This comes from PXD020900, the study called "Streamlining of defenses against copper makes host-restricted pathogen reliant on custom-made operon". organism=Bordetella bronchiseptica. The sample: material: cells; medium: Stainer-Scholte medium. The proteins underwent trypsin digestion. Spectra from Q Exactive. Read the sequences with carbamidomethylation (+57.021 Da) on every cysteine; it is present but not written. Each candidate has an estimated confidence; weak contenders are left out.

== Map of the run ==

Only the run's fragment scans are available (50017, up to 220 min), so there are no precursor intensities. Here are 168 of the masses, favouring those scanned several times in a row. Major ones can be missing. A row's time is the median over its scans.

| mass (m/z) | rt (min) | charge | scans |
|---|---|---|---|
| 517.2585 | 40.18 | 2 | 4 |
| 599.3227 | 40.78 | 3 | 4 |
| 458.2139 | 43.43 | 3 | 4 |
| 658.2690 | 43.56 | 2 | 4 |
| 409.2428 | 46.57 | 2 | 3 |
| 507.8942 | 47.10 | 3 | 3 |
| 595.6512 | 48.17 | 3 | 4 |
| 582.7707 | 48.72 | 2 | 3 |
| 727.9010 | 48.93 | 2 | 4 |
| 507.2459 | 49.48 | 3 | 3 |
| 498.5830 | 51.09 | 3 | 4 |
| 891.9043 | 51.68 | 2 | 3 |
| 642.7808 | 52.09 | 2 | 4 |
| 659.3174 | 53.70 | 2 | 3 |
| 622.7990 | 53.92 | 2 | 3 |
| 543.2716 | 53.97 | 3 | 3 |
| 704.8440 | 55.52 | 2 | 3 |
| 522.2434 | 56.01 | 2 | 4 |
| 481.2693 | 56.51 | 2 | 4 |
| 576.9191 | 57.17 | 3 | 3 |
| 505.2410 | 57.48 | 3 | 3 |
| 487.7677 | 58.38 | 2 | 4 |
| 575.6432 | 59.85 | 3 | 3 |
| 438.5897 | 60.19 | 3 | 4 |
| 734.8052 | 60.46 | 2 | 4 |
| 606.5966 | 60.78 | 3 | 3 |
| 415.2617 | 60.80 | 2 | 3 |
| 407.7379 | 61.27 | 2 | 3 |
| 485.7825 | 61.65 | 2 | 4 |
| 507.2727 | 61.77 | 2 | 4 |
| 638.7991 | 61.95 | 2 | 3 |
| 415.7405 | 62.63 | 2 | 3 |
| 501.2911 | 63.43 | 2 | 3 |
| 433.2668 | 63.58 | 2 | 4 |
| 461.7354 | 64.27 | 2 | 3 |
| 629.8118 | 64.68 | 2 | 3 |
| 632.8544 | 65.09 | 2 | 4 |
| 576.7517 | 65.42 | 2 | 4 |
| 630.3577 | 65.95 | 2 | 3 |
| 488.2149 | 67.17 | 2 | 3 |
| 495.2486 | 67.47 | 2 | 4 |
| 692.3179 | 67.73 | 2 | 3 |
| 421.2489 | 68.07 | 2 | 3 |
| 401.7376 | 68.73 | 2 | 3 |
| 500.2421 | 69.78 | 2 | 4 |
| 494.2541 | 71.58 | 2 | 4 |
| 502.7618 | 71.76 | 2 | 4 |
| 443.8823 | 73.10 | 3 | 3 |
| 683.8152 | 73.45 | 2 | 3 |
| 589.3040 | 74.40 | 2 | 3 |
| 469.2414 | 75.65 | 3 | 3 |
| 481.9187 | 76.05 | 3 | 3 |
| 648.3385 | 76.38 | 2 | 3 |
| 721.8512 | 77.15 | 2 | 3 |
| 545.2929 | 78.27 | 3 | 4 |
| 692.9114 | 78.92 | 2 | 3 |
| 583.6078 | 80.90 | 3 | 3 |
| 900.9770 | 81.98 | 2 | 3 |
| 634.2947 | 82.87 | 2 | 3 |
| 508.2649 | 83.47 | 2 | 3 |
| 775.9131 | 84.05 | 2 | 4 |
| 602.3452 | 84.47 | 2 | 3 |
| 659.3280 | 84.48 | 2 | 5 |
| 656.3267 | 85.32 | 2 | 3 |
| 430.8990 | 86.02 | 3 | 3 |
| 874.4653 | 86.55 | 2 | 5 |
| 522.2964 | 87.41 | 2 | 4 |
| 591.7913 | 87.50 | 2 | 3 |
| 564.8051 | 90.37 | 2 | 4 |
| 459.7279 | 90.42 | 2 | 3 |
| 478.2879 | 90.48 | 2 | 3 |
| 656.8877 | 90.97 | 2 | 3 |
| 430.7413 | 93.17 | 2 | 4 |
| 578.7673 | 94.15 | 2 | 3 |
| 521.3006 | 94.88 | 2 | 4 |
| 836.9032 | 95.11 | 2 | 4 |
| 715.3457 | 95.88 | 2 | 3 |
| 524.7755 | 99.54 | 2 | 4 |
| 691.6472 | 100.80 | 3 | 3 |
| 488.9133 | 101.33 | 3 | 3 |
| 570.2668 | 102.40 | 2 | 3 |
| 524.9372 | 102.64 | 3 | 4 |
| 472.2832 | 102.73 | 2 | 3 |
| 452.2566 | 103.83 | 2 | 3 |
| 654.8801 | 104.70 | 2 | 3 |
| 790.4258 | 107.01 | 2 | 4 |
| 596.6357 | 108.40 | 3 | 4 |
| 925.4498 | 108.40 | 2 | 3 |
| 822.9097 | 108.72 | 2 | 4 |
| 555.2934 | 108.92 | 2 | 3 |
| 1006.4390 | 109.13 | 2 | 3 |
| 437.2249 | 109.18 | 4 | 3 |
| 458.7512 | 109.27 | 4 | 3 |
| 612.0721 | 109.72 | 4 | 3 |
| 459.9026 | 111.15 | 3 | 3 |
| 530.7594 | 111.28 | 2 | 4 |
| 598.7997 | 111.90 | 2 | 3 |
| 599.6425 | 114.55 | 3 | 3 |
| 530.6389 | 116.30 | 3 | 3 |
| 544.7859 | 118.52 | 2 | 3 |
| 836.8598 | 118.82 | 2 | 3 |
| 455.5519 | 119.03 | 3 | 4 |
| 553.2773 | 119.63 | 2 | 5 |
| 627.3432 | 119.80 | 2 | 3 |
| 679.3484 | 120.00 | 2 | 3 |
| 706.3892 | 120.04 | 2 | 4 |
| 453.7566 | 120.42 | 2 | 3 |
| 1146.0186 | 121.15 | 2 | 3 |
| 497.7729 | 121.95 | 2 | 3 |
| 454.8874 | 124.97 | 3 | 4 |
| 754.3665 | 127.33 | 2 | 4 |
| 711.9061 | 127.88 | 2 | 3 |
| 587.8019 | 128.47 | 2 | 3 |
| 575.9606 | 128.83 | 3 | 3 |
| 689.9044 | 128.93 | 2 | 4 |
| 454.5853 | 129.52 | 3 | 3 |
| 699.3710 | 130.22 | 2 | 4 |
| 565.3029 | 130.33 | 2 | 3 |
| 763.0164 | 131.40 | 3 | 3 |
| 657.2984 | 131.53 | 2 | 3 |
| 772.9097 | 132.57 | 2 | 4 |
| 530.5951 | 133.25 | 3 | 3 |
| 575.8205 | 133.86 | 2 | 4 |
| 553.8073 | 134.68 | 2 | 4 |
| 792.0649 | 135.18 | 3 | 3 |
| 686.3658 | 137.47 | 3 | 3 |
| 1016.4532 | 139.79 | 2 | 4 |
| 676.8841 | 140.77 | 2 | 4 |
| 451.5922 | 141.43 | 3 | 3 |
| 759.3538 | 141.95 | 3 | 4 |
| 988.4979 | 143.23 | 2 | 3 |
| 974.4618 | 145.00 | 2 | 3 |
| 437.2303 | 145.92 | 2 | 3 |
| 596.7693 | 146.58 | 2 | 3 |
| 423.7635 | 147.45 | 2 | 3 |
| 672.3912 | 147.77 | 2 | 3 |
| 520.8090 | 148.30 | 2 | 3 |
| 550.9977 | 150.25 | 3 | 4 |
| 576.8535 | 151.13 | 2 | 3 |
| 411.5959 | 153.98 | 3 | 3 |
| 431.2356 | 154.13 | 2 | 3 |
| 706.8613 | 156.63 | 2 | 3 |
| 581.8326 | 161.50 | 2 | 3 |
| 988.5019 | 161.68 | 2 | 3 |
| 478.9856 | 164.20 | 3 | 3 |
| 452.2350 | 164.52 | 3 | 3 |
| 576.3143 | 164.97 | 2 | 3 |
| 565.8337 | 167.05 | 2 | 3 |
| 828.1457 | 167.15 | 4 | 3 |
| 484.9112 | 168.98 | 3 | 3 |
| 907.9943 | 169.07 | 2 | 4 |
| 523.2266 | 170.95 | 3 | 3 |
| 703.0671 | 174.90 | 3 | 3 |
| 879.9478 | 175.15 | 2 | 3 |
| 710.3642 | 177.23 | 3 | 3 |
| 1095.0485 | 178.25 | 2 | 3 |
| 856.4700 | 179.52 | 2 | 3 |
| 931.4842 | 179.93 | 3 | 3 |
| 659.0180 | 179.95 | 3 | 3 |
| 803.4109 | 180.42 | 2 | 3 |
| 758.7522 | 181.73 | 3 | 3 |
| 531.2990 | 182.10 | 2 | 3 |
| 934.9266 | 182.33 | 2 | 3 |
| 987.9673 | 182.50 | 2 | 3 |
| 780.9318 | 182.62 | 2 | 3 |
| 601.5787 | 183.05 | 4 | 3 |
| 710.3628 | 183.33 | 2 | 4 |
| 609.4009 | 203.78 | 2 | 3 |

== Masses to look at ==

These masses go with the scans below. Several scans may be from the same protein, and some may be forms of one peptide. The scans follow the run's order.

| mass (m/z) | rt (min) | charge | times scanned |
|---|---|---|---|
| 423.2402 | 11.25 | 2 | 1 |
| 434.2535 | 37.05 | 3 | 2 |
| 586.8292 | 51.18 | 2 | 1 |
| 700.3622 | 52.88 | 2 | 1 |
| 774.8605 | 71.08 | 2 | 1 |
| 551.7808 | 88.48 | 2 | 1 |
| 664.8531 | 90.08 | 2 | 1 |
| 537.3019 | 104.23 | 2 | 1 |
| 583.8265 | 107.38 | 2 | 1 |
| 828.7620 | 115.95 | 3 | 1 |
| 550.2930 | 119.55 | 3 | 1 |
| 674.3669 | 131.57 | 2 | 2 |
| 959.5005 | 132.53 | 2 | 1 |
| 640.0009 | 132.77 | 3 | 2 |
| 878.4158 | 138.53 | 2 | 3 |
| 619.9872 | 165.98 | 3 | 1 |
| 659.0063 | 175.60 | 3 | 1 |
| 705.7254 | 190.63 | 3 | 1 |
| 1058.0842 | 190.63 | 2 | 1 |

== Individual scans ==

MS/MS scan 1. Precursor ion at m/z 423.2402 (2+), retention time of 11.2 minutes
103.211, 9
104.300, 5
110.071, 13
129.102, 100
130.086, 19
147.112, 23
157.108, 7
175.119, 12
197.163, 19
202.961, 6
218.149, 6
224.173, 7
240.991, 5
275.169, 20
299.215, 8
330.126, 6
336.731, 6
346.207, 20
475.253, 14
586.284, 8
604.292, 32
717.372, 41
Assignments: 147.112 [y1]; 218.149 [y2]; 275.169 [y3]; 346.207 [y4]; 475.253 [y5]; 604.292 [y6]; 717.372 [y7]; 129.102 [y1-H2O]; 130.086 [y1-NH3]; 586.284 [y6-H2O]; 224.173 [b2-H2O]; 330.126 [internal EEA]
Likeliest peptide: KLEEAGAK
Reliability: 99%

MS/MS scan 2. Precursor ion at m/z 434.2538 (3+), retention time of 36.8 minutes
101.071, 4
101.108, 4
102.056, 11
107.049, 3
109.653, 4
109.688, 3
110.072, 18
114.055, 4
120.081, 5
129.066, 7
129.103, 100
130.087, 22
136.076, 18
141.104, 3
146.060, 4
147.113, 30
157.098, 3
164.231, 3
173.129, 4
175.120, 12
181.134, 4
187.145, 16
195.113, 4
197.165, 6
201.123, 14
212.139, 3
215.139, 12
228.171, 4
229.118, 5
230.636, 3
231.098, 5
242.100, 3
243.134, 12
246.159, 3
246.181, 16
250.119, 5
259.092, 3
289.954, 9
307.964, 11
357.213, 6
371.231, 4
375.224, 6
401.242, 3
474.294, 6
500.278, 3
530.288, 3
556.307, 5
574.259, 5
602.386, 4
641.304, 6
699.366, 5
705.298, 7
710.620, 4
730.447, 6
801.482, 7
Against scan 1, this peptide measures about 455.27 Da heavier. Shared peaks include that scan's y1. Moved by the same mass: scan 1's y3 to 730.447 (y7 here), y4 to 801.482 (y8 here).
Assignments: 147.113 [y1]; 246.181 [y2]; 375.224 [y3]; 474.294 [y4]; 602.386 [y5]; 730.447 [y7]; 801.482 [y8]; 401.242 [y8 2+]; 530.288 [y10 2+]; 371.231 [b3]; 500.278 [b4]; 699.366 [b7]; 129.103 [y1-H2O]; 130.087 [y1-NH3]; 228.171 [y2-H2O]; 357.213 [y3-H2O]; 101.108 [a1]; 102.056 [immonium E]
Likeliest peptide: KLEEAGAKVEVK
Reliability: 99%

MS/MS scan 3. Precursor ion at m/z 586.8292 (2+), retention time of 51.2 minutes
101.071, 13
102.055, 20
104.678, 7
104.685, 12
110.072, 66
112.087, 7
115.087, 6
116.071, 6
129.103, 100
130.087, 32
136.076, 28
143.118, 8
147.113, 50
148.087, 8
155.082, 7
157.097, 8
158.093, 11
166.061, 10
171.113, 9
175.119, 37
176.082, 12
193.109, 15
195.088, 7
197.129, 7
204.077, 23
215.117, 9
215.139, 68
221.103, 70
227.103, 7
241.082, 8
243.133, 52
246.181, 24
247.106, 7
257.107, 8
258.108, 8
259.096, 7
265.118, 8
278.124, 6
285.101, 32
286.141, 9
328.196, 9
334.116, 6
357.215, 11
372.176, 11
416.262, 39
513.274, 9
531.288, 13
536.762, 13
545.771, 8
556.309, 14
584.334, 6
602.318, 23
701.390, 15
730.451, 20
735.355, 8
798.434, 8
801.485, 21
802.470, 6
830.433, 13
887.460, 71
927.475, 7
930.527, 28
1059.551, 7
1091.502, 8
Against scan 2, the neutral mass is about 128.10 Da lighter. The peaks in common include that scan's y1, y2, y7 and y8. Moved by the same mass: scan 2's b3 to 243.133 (b2 here), b4 to 372.176 (b3 here).
Assignments: 147.113 [y1]; 246.181 [y2]; 730.451 [y7]; 801.485 [y8]; 930.527 [y9]; 1059.551 [y10]; 243.133 [b2]; 372.176 [b3]; 798.434 [b8]; 927.475 [b9]; 129.103 [y1-H2O]; 130.087 [y1-NH3]; 357.215 [y3-H2O]; 215.139 [a2]; 258.108 [internal EAG]; 328.196 [internal AGAK]; 102.055 [immonium E]
Likeliest peptide: LEEAGAKVEVK
Reliability: 99%
Another precursor seems to contribute: M(+15.99)HGEVADALGR (2+), giving 175.119 [y1]; 285.101 [b2]; 416.262 [y4]; 531.288 [y5]; 701.390 [y7]; 830.433 [y8]; 887.460 [y9]

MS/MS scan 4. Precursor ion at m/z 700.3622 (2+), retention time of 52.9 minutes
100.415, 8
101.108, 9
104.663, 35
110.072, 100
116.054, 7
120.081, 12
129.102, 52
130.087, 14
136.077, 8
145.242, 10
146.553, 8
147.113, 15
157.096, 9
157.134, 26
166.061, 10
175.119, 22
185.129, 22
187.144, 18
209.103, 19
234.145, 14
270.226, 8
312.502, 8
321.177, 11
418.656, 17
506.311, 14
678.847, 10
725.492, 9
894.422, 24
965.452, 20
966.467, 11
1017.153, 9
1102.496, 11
Assignments: no assignments
Likeliest peptide: no reliable match

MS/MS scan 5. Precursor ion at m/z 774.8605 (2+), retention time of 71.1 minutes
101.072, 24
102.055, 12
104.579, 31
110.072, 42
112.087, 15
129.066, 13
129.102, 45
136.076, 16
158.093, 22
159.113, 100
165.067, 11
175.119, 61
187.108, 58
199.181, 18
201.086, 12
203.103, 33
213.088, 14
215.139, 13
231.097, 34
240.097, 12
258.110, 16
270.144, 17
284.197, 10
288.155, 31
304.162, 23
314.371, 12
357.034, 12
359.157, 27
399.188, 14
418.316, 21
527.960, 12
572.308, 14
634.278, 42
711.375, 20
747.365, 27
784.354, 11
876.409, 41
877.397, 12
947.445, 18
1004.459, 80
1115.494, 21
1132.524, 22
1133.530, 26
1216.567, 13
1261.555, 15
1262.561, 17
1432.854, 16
Assignments: 175.119 [y1]; 947.445 [y7]; 1133.530 [y9]; 1261.555 [y10]; 288.155 [b3]; 158.093 [y1-NH3]; 1115.494 [y9-H2O]; 270.144 [b3-H2O]; 399.188 [b4-NH3]; 101.072 [immonium Q]; 102.055 [immonium E]; 110.072 [immonium H]; 112.087 [immonium R-NH3]; 136.076 [immonium Y]; 1262.561 [y10 M+1]
Likeliest peptide: VTSQGENYWAHTR
Reliability: 30%

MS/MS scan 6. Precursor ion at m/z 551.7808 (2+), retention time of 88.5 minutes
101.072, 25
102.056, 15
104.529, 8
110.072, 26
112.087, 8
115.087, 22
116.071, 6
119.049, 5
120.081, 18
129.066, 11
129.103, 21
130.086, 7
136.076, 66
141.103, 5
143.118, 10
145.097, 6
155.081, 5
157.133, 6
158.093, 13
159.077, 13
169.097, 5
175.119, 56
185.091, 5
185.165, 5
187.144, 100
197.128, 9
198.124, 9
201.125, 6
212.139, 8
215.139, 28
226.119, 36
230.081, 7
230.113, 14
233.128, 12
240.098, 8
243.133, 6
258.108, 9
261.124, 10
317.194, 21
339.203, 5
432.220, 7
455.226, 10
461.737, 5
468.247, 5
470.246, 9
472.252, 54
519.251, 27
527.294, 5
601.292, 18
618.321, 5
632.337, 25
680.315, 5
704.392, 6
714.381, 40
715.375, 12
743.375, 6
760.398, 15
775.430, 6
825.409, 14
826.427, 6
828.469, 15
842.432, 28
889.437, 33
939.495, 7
Assignments: 175.119 [y1]; 472.252 [y4]; 601.292 [y5]; 714.381 [y6]; 842.432 [y7]; 939.495 [y8]; 470.246 [y8 2+]; 261.124 [b2]; 158.093 [y1-NH3]; 455.226 [y4-NH3]; 825.409 [y7-NH3]; 461.737 [y8-NH3 2+]; 233.128 [a2]; 339.203 [internal PQL]; 468.247 [internal PQLE]; 101.072 [immonium Q]; 102.056 [immonium E]; 112.087 [immonium R-NH3]; 136.076 [immonium Y]
Likeliest peptide: YPQLEPAER
Reliability: 99%
Another precursor seems to contribute: TLEQLSDAAR (2+), giving 215.139 [b2]; 317.194 [y3]; 432.220 [y4]; 519.251 [y5]; 632.337 [y6]; 760.398 [y7]; 889.437 [y8]

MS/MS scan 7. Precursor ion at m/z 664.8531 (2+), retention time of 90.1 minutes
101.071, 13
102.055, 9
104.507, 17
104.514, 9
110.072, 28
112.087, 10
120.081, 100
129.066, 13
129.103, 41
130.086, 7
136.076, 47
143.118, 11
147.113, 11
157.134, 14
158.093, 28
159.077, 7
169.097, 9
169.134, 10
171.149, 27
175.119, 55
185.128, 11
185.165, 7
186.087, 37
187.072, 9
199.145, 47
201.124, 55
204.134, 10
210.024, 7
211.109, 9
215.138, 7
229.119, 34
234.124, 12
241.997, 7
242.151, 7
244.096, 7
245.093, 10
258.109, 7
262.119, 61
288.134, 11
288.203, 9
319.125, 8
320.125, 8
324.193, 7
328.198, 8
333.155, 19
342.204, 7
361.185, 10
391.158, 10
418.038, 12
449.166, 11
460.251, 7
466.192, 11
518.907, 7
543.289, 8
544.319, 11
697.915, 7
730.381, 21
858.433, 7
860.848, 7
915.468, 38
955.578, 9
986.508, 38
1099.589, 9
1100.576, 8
Assignments: 175.119 [y1]; 288.203 [y2]; 544.319 [y5]; 730.381 [y7]; 858.433 [y9]; 915.468 [y10]; 986.508 [y11]; 1099.589 [y12]; 229.119 [b2]; 342.204 [b3]; 158.093 [y1-NH3]; 328.198 [y3-NH3]; 211.109 [b2-H2O]; 324.193 [b3-H2O]; 102.055 [a1]; 201.124 [a2]; 186.087 [internal AGG]; 242.151 [internal IAG]; 258.109 [internal AGE]; 101.071 [immonium Q]; 112.087 [immonium R-NH3]
Likeliest peptide: EVIAGGAGEQAGLR at M+1
Reliability: 99%

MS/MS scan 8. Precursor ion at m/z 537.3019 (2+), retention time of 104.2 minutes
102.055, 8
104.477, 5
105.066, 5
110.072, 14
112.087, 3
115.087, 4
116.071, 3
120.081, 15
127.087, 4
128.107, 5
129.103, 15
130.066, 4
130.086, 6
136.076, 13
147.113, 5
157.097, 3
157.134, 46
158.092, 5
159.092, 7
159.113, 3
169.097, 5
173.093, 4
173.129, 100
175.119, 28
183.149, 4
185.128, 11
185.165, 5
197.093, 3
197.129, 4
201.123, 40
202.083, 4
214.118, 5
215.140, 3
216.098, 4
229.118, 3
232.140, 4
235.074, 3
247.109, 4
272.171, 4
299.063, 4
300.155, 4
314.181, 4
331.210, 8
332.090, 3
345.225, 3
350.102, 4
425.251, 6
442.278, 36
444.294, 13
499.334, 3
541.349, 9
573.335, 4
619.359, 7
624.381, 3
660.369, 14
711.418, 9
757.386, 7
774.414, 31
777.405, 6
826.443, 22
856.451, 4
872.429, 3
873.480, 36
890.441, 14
Assignments: 175.119 [y1]; 331.210 [y3]; 444.294 [y4]; 573.335 [y5]; 660.369 [y6]; 774.414 [y7]; 873.480 [y8]; 201.123 [b2]; 158.092 [y1-NH3]; 314.181 [y3-NH3]; 757.386 [y7-NH3]; 856.451 [y8-NH3]; 173.129 [a2]; 129.103 [internal GV-CO]; 157.097 [internal GV]; 202.083 [internal NS]; 214.118 [internal VN]; 102.055 [immonium E]; 112.087 [immonium R-NH3]
Likeliest peptide: SIVNSELGVR
Reliability: 99%
Another precursor seems to contribute: AIDSM(+15.99)VPIGR (2+), giving 185.128 [b2]; 232.140 [y2]; 300.155 [b3]; 345.225 [y3]; 442.278 [y4]; 541.349 [y5]; 890.441 [y8]

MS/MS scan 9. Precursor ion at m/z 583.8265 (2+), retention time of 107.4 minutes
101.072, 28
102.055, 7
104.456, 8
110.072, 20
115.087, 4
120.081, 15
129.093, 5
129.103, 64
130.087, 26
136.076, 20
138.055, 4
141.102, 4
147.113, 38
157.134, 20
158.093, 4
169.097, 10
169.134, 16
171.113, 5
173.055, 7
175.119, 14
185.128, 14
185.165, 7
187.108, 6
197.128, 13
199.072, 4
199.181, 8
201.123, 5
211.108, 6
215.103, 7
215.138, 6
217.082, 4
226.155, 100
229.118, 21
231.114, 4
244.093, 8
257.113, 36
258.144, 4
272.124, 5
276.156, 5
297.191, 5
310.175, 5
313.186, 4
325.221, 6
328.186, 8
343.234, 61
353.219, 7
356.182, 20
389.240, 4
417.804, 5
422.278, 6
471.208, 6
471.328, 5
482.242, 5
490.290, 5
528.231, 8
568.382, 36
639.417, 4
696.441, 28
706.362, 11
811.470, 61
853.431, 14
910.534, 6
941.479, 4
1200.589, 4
Assignments: 147.113 [y1]; 343.234 [y3]; 471.328 [y4]; 568.382 [y5]; 639.417 [y6]; 696.441 [y7]; 811.470 [y8]; 910.534 [y9]; 257.113 [b2]; 356.182 [b3]; 471.208 [b4]; 528.231 [b5]; 129.103 [y1-H2O]; 130.087 [y1-NH3]; 325.221 [y3-H2O]; 229.118 [a2]; 328.186 [a3]; 141.102 [internal AP-CO]; 169.097 [internal AP]; 169.134 [internal PV-CO]; 173.055 [internal DG]; 187.108 [internal VD-CO]; 197.128 [internal PV]; 215.103 [internal VD]; 226.155 [internal PK]; 244.093 [internal DGA]; 272.124 [internal VDG]; 297.191 [internal APK]; 422.278 [internal PKPV]
Likeliest peptide: (+27.99)-DLVDGAPKPVK
Reliability: 85%

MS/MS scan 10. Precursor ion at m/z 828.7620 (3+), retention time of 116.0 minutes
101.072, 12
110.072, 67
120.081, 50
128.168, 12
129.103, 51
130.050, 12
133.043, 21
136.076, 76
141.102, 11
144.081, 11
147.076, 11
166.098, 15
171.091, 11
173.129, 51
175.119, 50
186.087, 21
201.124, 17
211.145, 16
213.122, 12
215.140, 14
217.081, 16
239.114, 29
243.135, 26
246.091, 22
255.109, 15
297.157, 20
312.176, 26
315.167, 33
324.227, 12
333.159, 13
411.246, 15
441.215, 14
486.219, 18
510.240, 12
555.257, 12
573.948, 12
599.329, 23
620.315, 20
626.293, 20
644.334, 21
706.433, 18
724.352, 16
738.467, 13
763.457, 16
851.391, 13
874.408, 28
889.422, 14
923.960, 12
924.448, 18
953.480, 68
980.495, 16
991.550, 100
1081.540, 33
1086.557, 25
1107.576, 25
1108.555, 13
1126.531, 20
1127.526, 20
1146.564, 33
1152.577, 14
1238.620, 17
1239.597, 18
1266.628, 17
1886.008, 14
Assignments: 175.119 [y1]; 724.352 [y14 2+]; 874.408 [y17 2+]; 923.960 [y18 2+]; 980.495 [y19 2+]; 315.167 [b3]; 297.157 [b3-H2O]; 953.480 [b19-H2O 2+]; 1146.564 [b23-H2O 2+]; 101.072 [immonium Q]
Likeliest peptide: KGEPLLVGQDEGVRGETSAESLGR
Reliability: 85%

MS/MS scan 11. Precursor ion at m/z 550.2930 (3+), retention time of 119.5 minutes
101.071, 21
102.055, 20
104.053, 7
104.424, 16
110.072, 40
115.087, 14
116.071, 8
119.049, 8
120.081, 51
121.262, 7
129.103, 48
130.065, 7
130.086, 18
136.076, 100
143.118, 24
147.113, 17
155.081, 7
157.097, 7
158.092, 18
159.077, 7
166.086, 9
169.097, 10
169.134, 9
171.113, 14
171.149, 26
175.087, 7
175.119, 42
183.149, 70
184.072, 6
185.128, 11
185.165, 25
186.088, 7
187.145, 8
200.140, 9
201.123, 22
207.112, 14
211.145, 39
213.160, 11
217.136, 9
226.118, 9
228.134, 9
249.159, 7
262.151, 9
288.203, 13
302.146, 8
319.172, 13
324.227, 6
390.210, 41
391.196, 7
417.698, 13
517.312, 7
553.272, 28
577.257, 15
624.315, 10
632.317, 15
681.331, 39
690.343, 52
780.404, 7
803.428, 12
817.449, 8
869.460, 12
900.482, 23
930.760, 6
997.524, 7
Assignments: 175.119 [y1]; 319.172 [y3]; 390.210 [y4]; 553.272 [y5]; 624.315 [y6]; 681.331 [y7]; 780.404 [y8]; 158.092 [y1-NH3]; 302.146 [y3-NH3]; 211.145 [b2-NH3]; 324.227 [b3-NH3]; 228.134 [internal VGA]; 391.196 [internal VGAY]; 102.055 [immonium E]; 136.076 [immonium Y]
Likeliest peptide: VKLDNGIEVGAYASGR
Reliability: 90%

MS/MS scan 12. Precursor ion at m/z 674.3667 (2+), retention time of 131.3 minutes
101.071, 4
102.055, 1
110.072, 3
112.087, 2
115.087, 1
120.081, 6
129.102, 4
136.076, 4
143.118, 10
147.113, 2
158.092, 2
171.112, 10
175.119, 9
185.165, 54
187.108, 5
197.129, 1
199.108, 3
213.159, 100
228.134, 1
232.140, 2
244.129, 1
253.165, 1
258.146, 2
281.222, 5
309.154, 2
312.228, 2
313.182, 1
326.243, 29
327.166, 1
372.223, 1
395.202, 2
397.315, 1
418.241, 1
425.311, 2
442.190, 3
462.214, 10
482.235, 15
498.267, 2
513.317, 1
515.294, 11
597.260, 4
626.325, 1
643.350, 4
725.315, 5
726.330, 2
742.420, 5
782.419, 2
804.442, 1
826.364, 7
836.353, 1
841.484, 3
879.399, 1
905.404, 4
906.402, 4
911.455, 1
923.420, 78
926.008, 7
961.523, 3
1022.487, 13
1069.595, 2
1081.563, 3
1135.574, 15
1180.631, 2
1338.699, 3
Assignments: 175.119 [y1]; 232.140 [y2]; 395.202 [y3]; 482.235 [y4]; 597.260 [y5]; 725.315 [y6]; 826.364 [y7]; 923.420 [y8]; 462.214 [y8 2+]; 1022.487 [y9]; 1135.574 [y10]; 213.159 [b2]; 326.243 [b3]; 425.311 [b4]; 158.092 [y1-NH3]; 905.404 [y8-H2O]; 906.402 [y8-NH3]; 185.165 [a2]; 397.315 [a4]; 197.129 [internal VP]; 199.108 [internal PT]; 309.154 [internal PTQ-H2O]; 312.228 [internal VIV]; 327.166 [internal PTQ]; 442.190 [internal PTQD]; 101.071 [immonium Q]; 112.087 [immonium R-NH3]; 136.076 [immonium Y]
Likeliest peptide: IVIVPTQDSYGR
Reliability: 99%
Another precursor seems to contribute: VASGVLRPGDEVVVQPSGVR (3+), giving 171.112 [b2]; 258.146 [b3]; 418.241 [y4]; 515.294 [y5]; 643.350 [y6]; 742.420 [y7]; 841.484 [y8]; 1069.595 [y10]; 1081.563 [b11]; 1180.631 [b12]; 1338.699 [y13]

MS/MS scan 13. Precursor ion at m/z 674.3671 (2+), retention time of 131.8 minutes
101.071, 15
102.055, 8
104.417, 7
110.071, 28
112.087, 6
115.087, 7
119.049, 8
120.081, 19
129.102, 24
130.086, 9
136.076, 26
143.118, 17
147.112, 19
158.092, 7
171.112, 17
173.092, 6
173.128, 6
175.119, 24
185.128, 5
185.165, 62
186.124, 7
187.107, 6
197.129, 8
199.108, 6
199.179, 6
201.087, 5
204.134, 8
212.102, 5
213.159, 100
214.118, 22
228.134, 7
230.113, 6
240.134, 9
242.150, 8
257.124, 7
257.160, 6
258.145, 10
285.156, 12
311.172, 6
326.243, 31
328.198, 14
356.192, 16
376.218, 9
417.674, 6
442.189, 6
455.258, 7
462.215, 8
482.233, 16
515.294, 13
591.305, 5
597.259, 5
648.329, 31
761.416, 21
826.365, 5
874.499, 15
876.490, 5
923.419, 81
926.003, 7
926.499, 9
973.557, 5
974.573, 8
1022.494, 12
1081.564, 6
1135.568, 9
The same precursor as scan 12. Shared peaks include that scan's y1, y4, y5, y7, y8, y8 2+, y9 and y10.
Assignments: 175.119 [y1]; 482.233 [y4]; 597.259 [y5]; 826.365 [y7]; 923.419 [y8]; 462.215 [y8 2+]; 1022.494 [y9]; 1135.568 [y10]; 213.159 [b2]; 326.243 [b3]; 158.092 [y1-NH3]; 185.165 [a2]; 171.112 [internal PT-CO]; 197.129 [internal VP]; 199.108 [internal PT]; 212.102 [internal TQ-H2O]; 230.113 [internal TQ]; 442.189 [internal PTQD]; 101.071 [immonium Q]; 112.087 [immonium R-NH3]; 136.076 [immonium Y]
Likeliest peptide: IVIVPTQDSYGR
Reliability: 99%

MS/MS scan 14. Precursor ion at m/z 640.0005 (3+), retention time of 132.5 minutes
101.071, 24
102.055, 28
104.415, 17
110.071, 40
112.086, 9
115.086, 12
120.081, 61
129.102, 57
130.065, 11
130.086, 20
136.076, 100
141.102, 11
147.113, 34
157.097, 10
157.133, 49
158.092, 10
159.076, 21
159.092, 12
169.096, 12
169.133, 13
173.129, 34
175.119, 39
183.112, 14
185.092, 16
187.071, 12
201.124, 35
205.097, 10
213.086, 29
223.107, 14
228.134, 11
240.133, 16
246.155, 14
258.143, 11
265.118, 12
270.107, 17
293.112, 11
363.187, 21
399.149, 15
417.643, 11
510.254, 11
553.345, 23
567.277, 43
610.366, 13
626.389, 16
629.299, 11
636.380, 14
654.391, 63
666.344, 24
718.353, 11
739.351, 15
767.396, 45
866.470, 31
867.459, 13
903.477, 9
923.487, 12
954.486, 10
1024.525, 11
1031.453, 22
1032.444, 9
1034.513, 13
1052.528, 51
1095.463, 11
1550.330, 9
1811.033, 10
Assignments: 147.113 [y1]; 363.187 [y3]; 510.254 [y4]; 567.277 [y5]; 666.344 [y6]; 767.396 [y7]; 553.345 [b5]; 654.391 [b6]; 866.470 [b8]; 923.487 [b9]; 1052.528 [b10]; 129.102 [y1-H2O]; 130.086 [y1-NH3]; 258.143 [y2-H2O]; 636.380 [b6-H2O]; 1034.513 [b10-H2O]; 270.107 [internal PDG]; 399.149 [internal PDGE]; 102.055 [immonium E]; 112.086 [immonium R-NH3]; 120.081 [immonium F]
Likeliest peptide: RPVTVTPDGEVTVGFSEK
Reliability: 99%

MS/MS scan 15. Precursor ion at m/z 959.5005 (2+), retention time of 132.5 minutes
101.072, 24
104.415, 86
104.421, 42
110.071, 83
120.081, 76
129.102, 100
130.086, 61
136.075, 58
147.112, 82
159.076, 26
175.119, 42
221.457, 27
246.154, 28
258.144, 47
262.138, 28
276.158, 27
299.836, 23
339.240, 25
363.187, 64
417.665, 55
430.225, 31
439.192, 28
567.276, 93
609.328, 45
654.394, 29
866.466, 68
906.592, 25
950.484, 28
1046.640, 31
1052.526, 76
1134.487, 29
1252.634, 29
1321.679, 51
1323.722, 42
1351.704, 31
Same neutral mass as scan 14, in a different charge state and at about the same time. The peaks in common include scan 14's b6, b8, b10, y1, y3 and y5.
Assignments: 147.112 [y1]; 276.158 [y2]; 363.187 [y3]; 567.276 [y5]; 654.394 [b6]; 866.466 [b8]; 1052.526 [b10]; 1252.634 [b12]; 1351.704 [b13]; 129.102 [y1-H2O]; 130.086 [y1-NH3]; 258.144 [y2-H2O]; 1323.722 [a13]; 950.484 [precursor-H2O 2+]; 120.081 [immonium F]
Likeliest peptide: RPVTVTPDGEVTVGFSEK
Reliability: 90%

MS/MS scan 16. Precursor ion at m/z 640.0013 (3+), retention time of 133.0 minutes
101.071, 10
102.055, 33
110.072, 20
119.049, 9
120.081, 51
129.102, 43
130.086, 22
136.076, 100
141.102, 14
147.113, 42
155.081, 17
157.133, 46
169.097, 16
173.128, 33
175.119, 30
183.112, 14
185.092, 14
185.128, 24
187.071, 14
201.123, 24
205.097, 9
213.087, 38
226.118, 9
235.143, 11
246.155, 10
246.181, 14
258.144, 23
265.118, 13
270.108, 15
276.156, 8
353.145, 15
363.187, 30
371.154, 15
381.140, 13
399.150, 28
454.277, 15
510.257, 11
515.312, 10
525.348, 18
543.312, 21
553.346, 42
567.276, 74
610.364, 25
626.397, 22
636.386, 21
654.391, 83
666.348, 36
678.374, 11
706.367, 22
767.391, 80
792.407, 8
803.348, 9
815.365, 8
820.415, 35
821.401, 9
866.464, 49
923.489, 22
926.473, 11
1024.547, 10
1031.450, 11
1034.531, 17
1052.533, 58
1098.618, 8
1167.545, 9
Same precursor as scan 14. The peaks in common include scan 14's b9, b10, y1, y3, y4, y5, y6 and y7.
Assignments: 147.113 [y1]; 276.156 [y2]; 363.187 [y3]; 510.257 [y4]; 567.276 [y5]; 666.348 [y6]; 767.391 [y7]; 1167.545 [y11]; 454.277 [b4]; 553.346 [b5]; 654.391 [b6]; 866.464 [b8]; 923.489 [b9]; 1052.533 [b10]; 129.102 [y1-H2O]; 130.086 [y1-NH3]; 258.144 [y2-H2O]; 636.386 [b6-H2O]; 1034.531 [b10-H2O]; 525.348 [a5]; 626.397 [a6]; 1024.547 [a10]; 173.128 [internal VT-CO]; 183.112 [internal VT-H2O]; 185.092 [internal PD-CO]; 187.071 [internal GE]; 201.123 [internal VT]; 205.097 [internal GF]; 213.087 [internal PD]; 270.108 [internal PDG]; 371.154 [internal TPDG]; 399.150 [internal PDGE]; 102.055 [immonium E]; 120.081 [immonium F]
Likeliest peptide: RPVTVTPDGEVTVGFSEK
Reliability: 99%

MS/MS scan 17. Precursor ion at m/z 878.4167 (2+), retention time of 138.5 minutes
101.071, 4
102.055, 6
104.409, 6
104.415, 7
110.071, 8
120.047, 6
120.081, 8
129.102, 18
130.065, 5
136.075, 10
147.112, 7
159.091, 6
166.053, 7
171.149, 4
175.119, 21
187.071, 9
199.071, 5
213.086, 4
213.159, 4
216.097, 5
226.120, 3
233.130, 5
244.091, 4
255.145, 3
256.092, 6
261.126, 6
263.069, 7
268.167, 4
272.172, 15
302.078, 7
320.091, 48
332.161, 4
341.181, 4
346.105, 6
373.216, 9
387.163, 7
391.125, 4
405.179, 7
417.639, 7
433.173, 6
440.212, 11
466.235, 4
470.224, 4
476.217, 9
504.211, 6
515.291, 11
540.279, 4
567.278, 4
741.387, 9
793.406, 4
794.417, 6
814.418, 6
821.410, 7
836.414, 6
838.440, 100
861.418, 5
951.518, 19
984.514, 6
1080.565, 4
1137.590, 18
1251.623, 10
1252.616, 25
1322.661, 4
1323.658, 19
Assignments: 175.119 [y1]; 272.172 [y2]; 373.216 [y3]; 515.291 [y5]; 741.387 [y7]; 838.440 [y8]; 951.518 [y9]; 1080.565 [y10]; 1137.590 [y11]; 1251.623 [y12]; 1322.661 [y13]; 320.091 [b3]; 433.173 [b4]; 504.211 [b5]; 255.145 [y2-NH3]; 821.410 [y8-NH3]; 256.092 [b3-CH4SO]; 302.078 [b3-H2O]; 440.212 [b5-CH4SO]; 405.179 [a4]; 476.217 [a5]; 187.071 [internal GE]; 233.130 [internal M(+15.99)L-CO]; 261.126 [internal M(+15.99)L]; 263.069 [internal DM(+15.99)]; 332.161 [internal M(+15.99)LA]; 341.181 [internal AATP]; 470.224 [internal PEAAT]; 567.278 [internal PPEAAT]; 102.055 [immonium E]; 1252.616 [y12 M+1]; 1323.658 [y13 M+1]
Likeliest peptide: GDM(+15.99)LANGELPPEAATPR at M+1
Reliability: 90%

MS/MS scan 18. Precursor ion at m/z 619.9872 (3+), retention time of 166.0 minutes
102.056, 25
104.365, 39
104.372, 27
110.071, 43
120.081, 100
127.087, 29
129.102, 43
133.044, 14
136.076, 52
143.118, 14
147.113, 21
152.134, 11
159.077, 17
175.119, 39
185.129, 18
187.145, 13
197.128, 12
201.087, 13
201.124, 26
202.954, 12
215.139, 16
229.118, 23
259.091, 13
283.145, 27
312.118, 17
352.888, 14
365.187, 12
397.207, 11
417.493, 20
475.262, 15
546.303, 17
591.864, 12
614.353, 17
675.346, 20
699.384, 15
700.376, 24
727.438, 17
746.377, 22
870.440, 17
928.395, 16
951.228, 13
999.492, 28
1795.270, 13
Assignments: 175.119 [y1]; 475.262 [y5]; 546.303 [y6]; 675.346 [y7]; 746.377 [y8]; 870.440 [b8]; 999.492 [b9]; 143.118 [a2]; 102.056 [immonium E]
Likeliest peptide: AVRPMSLDEIAEASGVGR
Reliability: 90%

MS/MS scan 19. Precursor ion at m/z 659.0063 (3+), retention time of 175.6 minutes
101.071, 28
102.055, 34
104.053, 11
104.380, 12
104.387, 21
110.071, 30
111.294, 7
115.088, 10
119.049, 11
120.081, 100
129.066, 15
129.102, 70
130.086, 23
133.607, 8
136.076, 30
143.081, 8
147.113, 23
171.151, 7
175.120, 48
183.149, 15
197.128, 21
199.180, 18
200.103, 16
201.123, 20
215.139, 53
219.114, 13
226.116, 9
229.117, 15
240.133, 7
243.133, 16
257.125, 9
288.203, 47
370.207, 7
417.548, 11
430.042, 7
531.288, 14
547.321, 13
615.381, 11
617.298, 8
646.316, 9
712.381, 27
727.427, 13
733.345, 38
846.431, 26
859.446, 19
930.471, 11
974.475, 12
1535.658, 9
Assignments: 175.120 [y1]; 288.203 [y2]; 531.288 [y4]; 646.316 [y5]; 733.345 [y6]; 846.431 [y7]; 974.475 [y8]; 712.381 [b7]; 859.446 [b8]; 226.116 [b2-NH3]; 101.071 [immonium Q]; 104.053 [immonium M]; 120.081 [immonium F]
Likeliest peptide: KNPIMGAFAAQLSDQDIR
Reliability: 99%

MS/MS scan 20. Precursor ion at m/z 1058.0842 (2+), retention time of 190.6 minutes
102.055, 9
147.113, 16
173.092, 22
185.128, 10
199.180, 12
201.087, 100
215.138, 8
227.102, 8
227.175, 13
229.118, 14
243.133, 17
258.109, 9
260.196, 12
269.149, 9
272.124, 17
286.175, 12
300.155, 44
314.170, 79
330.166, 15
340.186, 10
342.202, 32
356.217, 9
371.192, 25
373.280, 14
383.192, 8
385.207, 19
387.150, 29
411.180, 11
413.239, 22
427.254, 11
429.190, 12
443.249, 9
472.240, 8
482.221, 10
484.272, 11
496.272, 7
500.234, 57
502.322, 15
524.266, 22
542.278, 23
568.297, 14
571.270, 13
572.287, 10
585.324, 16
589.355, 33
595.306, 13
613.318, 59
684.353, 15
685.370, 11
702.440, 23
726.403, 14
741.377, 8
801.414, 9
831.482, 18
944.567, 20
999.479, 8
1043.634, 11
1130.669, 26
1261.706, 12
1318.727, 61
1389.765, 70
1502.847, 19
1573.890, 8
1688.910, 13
Assignments: 147.113 [y1]; 260.196 [y2]; 373.280 [y3]; 502.322 [y4]; 589.355 [y5]; 702.440 [y6]; 831.482 [y7]; 944.567 [y8]; 1043.634 [y9]; 1130.669 [y10]; 1261.706 [y11]; 1318.727 [y12]; 1389.765 [y13]; 1502.847 [y14]; 1573.890 [y15]; 1688.910 [y16]; 201.087 [b2]; 314.170 [b3]; 427.254 [b4]; 542.278 [b5]; 613.318 [b6]; 726.403 [b7]; 524.266 [b5-H2O]; 595.306 [b6-H2O]; 173.092 [a2]; 286.175 [a3]; 585.324 [a6]; 185.128 [internal AI]; 199.180 [internal IL-CO]; 215.138 [internal EI-CO]; 227.175 [internal IL]; 229.118 [internal LD]; 243.133 [internal EI]; 300.155 [internal LDA]; 330.166 [internal ELS]; 342.202 [internal ILD]; 356.217 [internal EIL]; 371.192 [internal DAIA]; 413.239 [internal ILDA]; 443.249 [internal LELS]; 102.055 [immonium E]
Likeliest peptide: AEILDAIAGMSVLELSELIK
Reliability: 99%

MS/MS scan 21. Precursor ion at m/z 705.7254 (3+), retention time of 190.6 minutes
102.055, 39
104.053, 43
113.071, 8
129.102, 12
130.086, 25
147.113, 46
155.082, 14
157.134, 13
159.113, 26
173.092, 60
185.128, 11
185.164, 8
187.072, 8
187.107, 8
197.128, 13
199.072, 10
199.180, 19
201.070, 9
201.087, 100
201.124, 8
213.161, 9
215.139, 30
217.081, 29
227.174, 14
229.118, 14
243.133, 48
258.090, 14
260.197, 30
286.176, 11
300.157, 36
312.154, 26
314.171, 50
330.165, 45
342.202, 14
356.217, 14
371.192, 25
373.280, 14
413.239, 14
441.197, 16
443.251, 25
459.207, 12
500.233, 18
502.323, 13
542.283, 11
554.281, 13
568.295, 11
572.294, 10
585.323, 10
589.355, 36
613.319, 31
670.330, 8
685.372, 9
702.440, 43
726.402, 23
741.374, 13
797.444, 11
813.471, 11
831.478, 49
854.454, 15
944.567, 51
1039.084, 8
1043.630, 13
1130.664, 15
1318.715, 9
Same neutral mass as scan 20, at another charge and at about the same time. Shared peaks include that scan's y4, y5, y6, y7, y8, y9, y10 and y12.
Assignments: 147.113 [y1]; 260.197 [y2]; 373.280 [y3]; 502.323 [y4]; 589.355 [y5]; 702.440 [y6]; 831.478 [y7]; 944.567 [y8]; 1043.630 [y9]; 1130.664 [y10]; 1318.715 [y12]; 201.087 [b2]; 314.171 [b3]; 542.283 [b5]; 613.319 [b6]; 726.402 [b7]; 797.444 [b8]; 854.454 [b9]; 129.102 [y1-H2O]; 130.086 [y1-NH3]; 813.471 [y7-H2O]; 173.092 [a2]; 286.176 [a3]; 585.323 [a6]; 157.134 [internal AI-CO]; 159.113 [internal SV-CO]; 185.128 [internal AI]; 185.164 [internal VL-CO]; 187.072 [internal DA]; 187.107 [internal SV]; 199.072 [internal SE-H2O]; 199.180 [internal IL-CO]; 201.124 [internal LS]; 213.161 [internal VL]; 215.139 [internal EI-CO]; 217.081 [internal SE]; 227.174 [internal IL]; 229.118 [internal LD]; 243.133 [internal EI]; 300.157 [internal LDA]; 312.154 [internal ELS-H2O]; 330.165 [internal ELS]; 342.202 [internal ILD]; 356.217 [internal EIL]; 371.192 [internal DAIA]; 413.239 [internal ILDA]; 443.251 [internal LELS]; 459.207 [internal ELSE]; 102.055 [immonium E]; 104.053 [immonium M]
Likeliest peptide: AEILDAIAGMSVLELSELIK
Reliability: 99%

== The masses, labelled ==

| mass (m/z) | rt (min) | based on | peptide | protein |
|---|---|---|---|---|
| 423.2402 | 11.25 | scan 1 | KLEEAGAK | rplL |
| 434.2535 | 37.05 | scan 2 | KLEEAGAKVEVK | rplL |
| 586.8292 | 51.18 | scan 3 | LEEAGAKVEVK | rplL |
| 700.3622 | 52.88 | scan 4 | unknown | - |
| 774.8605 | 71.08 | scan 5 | VTSQGENYWAHTR (only a guess) | - |
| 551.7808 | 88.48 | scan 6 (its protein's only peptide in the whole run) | YPQLEPAER | Molybdopterin synthase sulfur carrier subunit (A0ABR4RBI5) (rests on one peptide) |
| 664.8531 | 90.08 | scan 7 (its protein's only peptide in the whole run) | EVIAGGAGEQAGLR at M+1 | rseP (rests on one peptide) |
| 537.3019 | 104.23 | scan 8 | SIVNSELGVR | Transcriptional regulator, IclR family, C-terminal domain protein (A0ABR4R9V5) |
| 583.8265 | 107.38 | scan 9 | (+27.99)-DLVDGAPKPVK | rplL |
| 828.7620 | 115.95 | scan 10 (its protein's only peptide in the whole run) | KGEPLLVGQDEGVRGETSAESLGR | Acetyl-CoA C-acyltransferase (A0ABR4R794) (rests on one peptide) |
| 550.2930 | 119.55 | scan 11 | VKLDNGIEVGAYASGR | infA2 |
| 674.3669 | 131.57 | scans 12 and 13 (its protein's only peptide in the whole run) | IVIVPTQDSYGR | TIR domain-containing protein (A0A0H3LHA0) (rests on one peptide) |
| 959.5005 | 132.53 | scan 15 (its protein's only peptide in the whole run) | RPVTVTPDGEVTVGFSEK | Transcriptional regulator, Spx/MgsR family (A0ABR4RKT7) (rests on one peptide) |
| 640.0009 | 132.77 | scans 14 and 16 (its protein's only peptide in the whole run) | RPVTVTPDGEVTVGFSEK | Transcriptional regulator, Spx/MgsR family (A0ABR4RKT7) (rests on one peptide) |
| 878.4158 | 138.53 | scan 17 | GDM(+15.99)LANGELPPEAATPR at M+1 | rpsC |
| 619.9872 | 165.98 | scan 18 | AVRPMSLDEIAEASGVGR | Transcriptional regulator, IclR family, C-terminal domain protein (A0ABR4R9V5) |
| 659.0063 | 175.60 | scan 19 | KNPIMGAFAAQLSDQDIR | Cytochrome C (A0ABR4RLA2) |
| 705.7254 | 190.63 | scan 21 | AEILDAIAGMSVLELSELIK | rplL |
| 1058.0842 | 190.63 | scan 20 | AEILDAIAGMSVLELSELIK | rplL |

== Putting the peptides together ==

- Scans 1, 2, 3, 9, 20 and 21: 5 peptides of Large ribosomal subunit protein bL12 (rplL, Q7WRE0). These scans cover residues 6-25, 92-102 and 116-127 of its 127 residues.
- Scans 8 and 18: 2 peptides of Transcriptional regulator, IclR family, C-terminal domain protein (L490_3939, A0ABR4R9V5). These scans cover residues 4-13 and 42-59 of its 271 residues.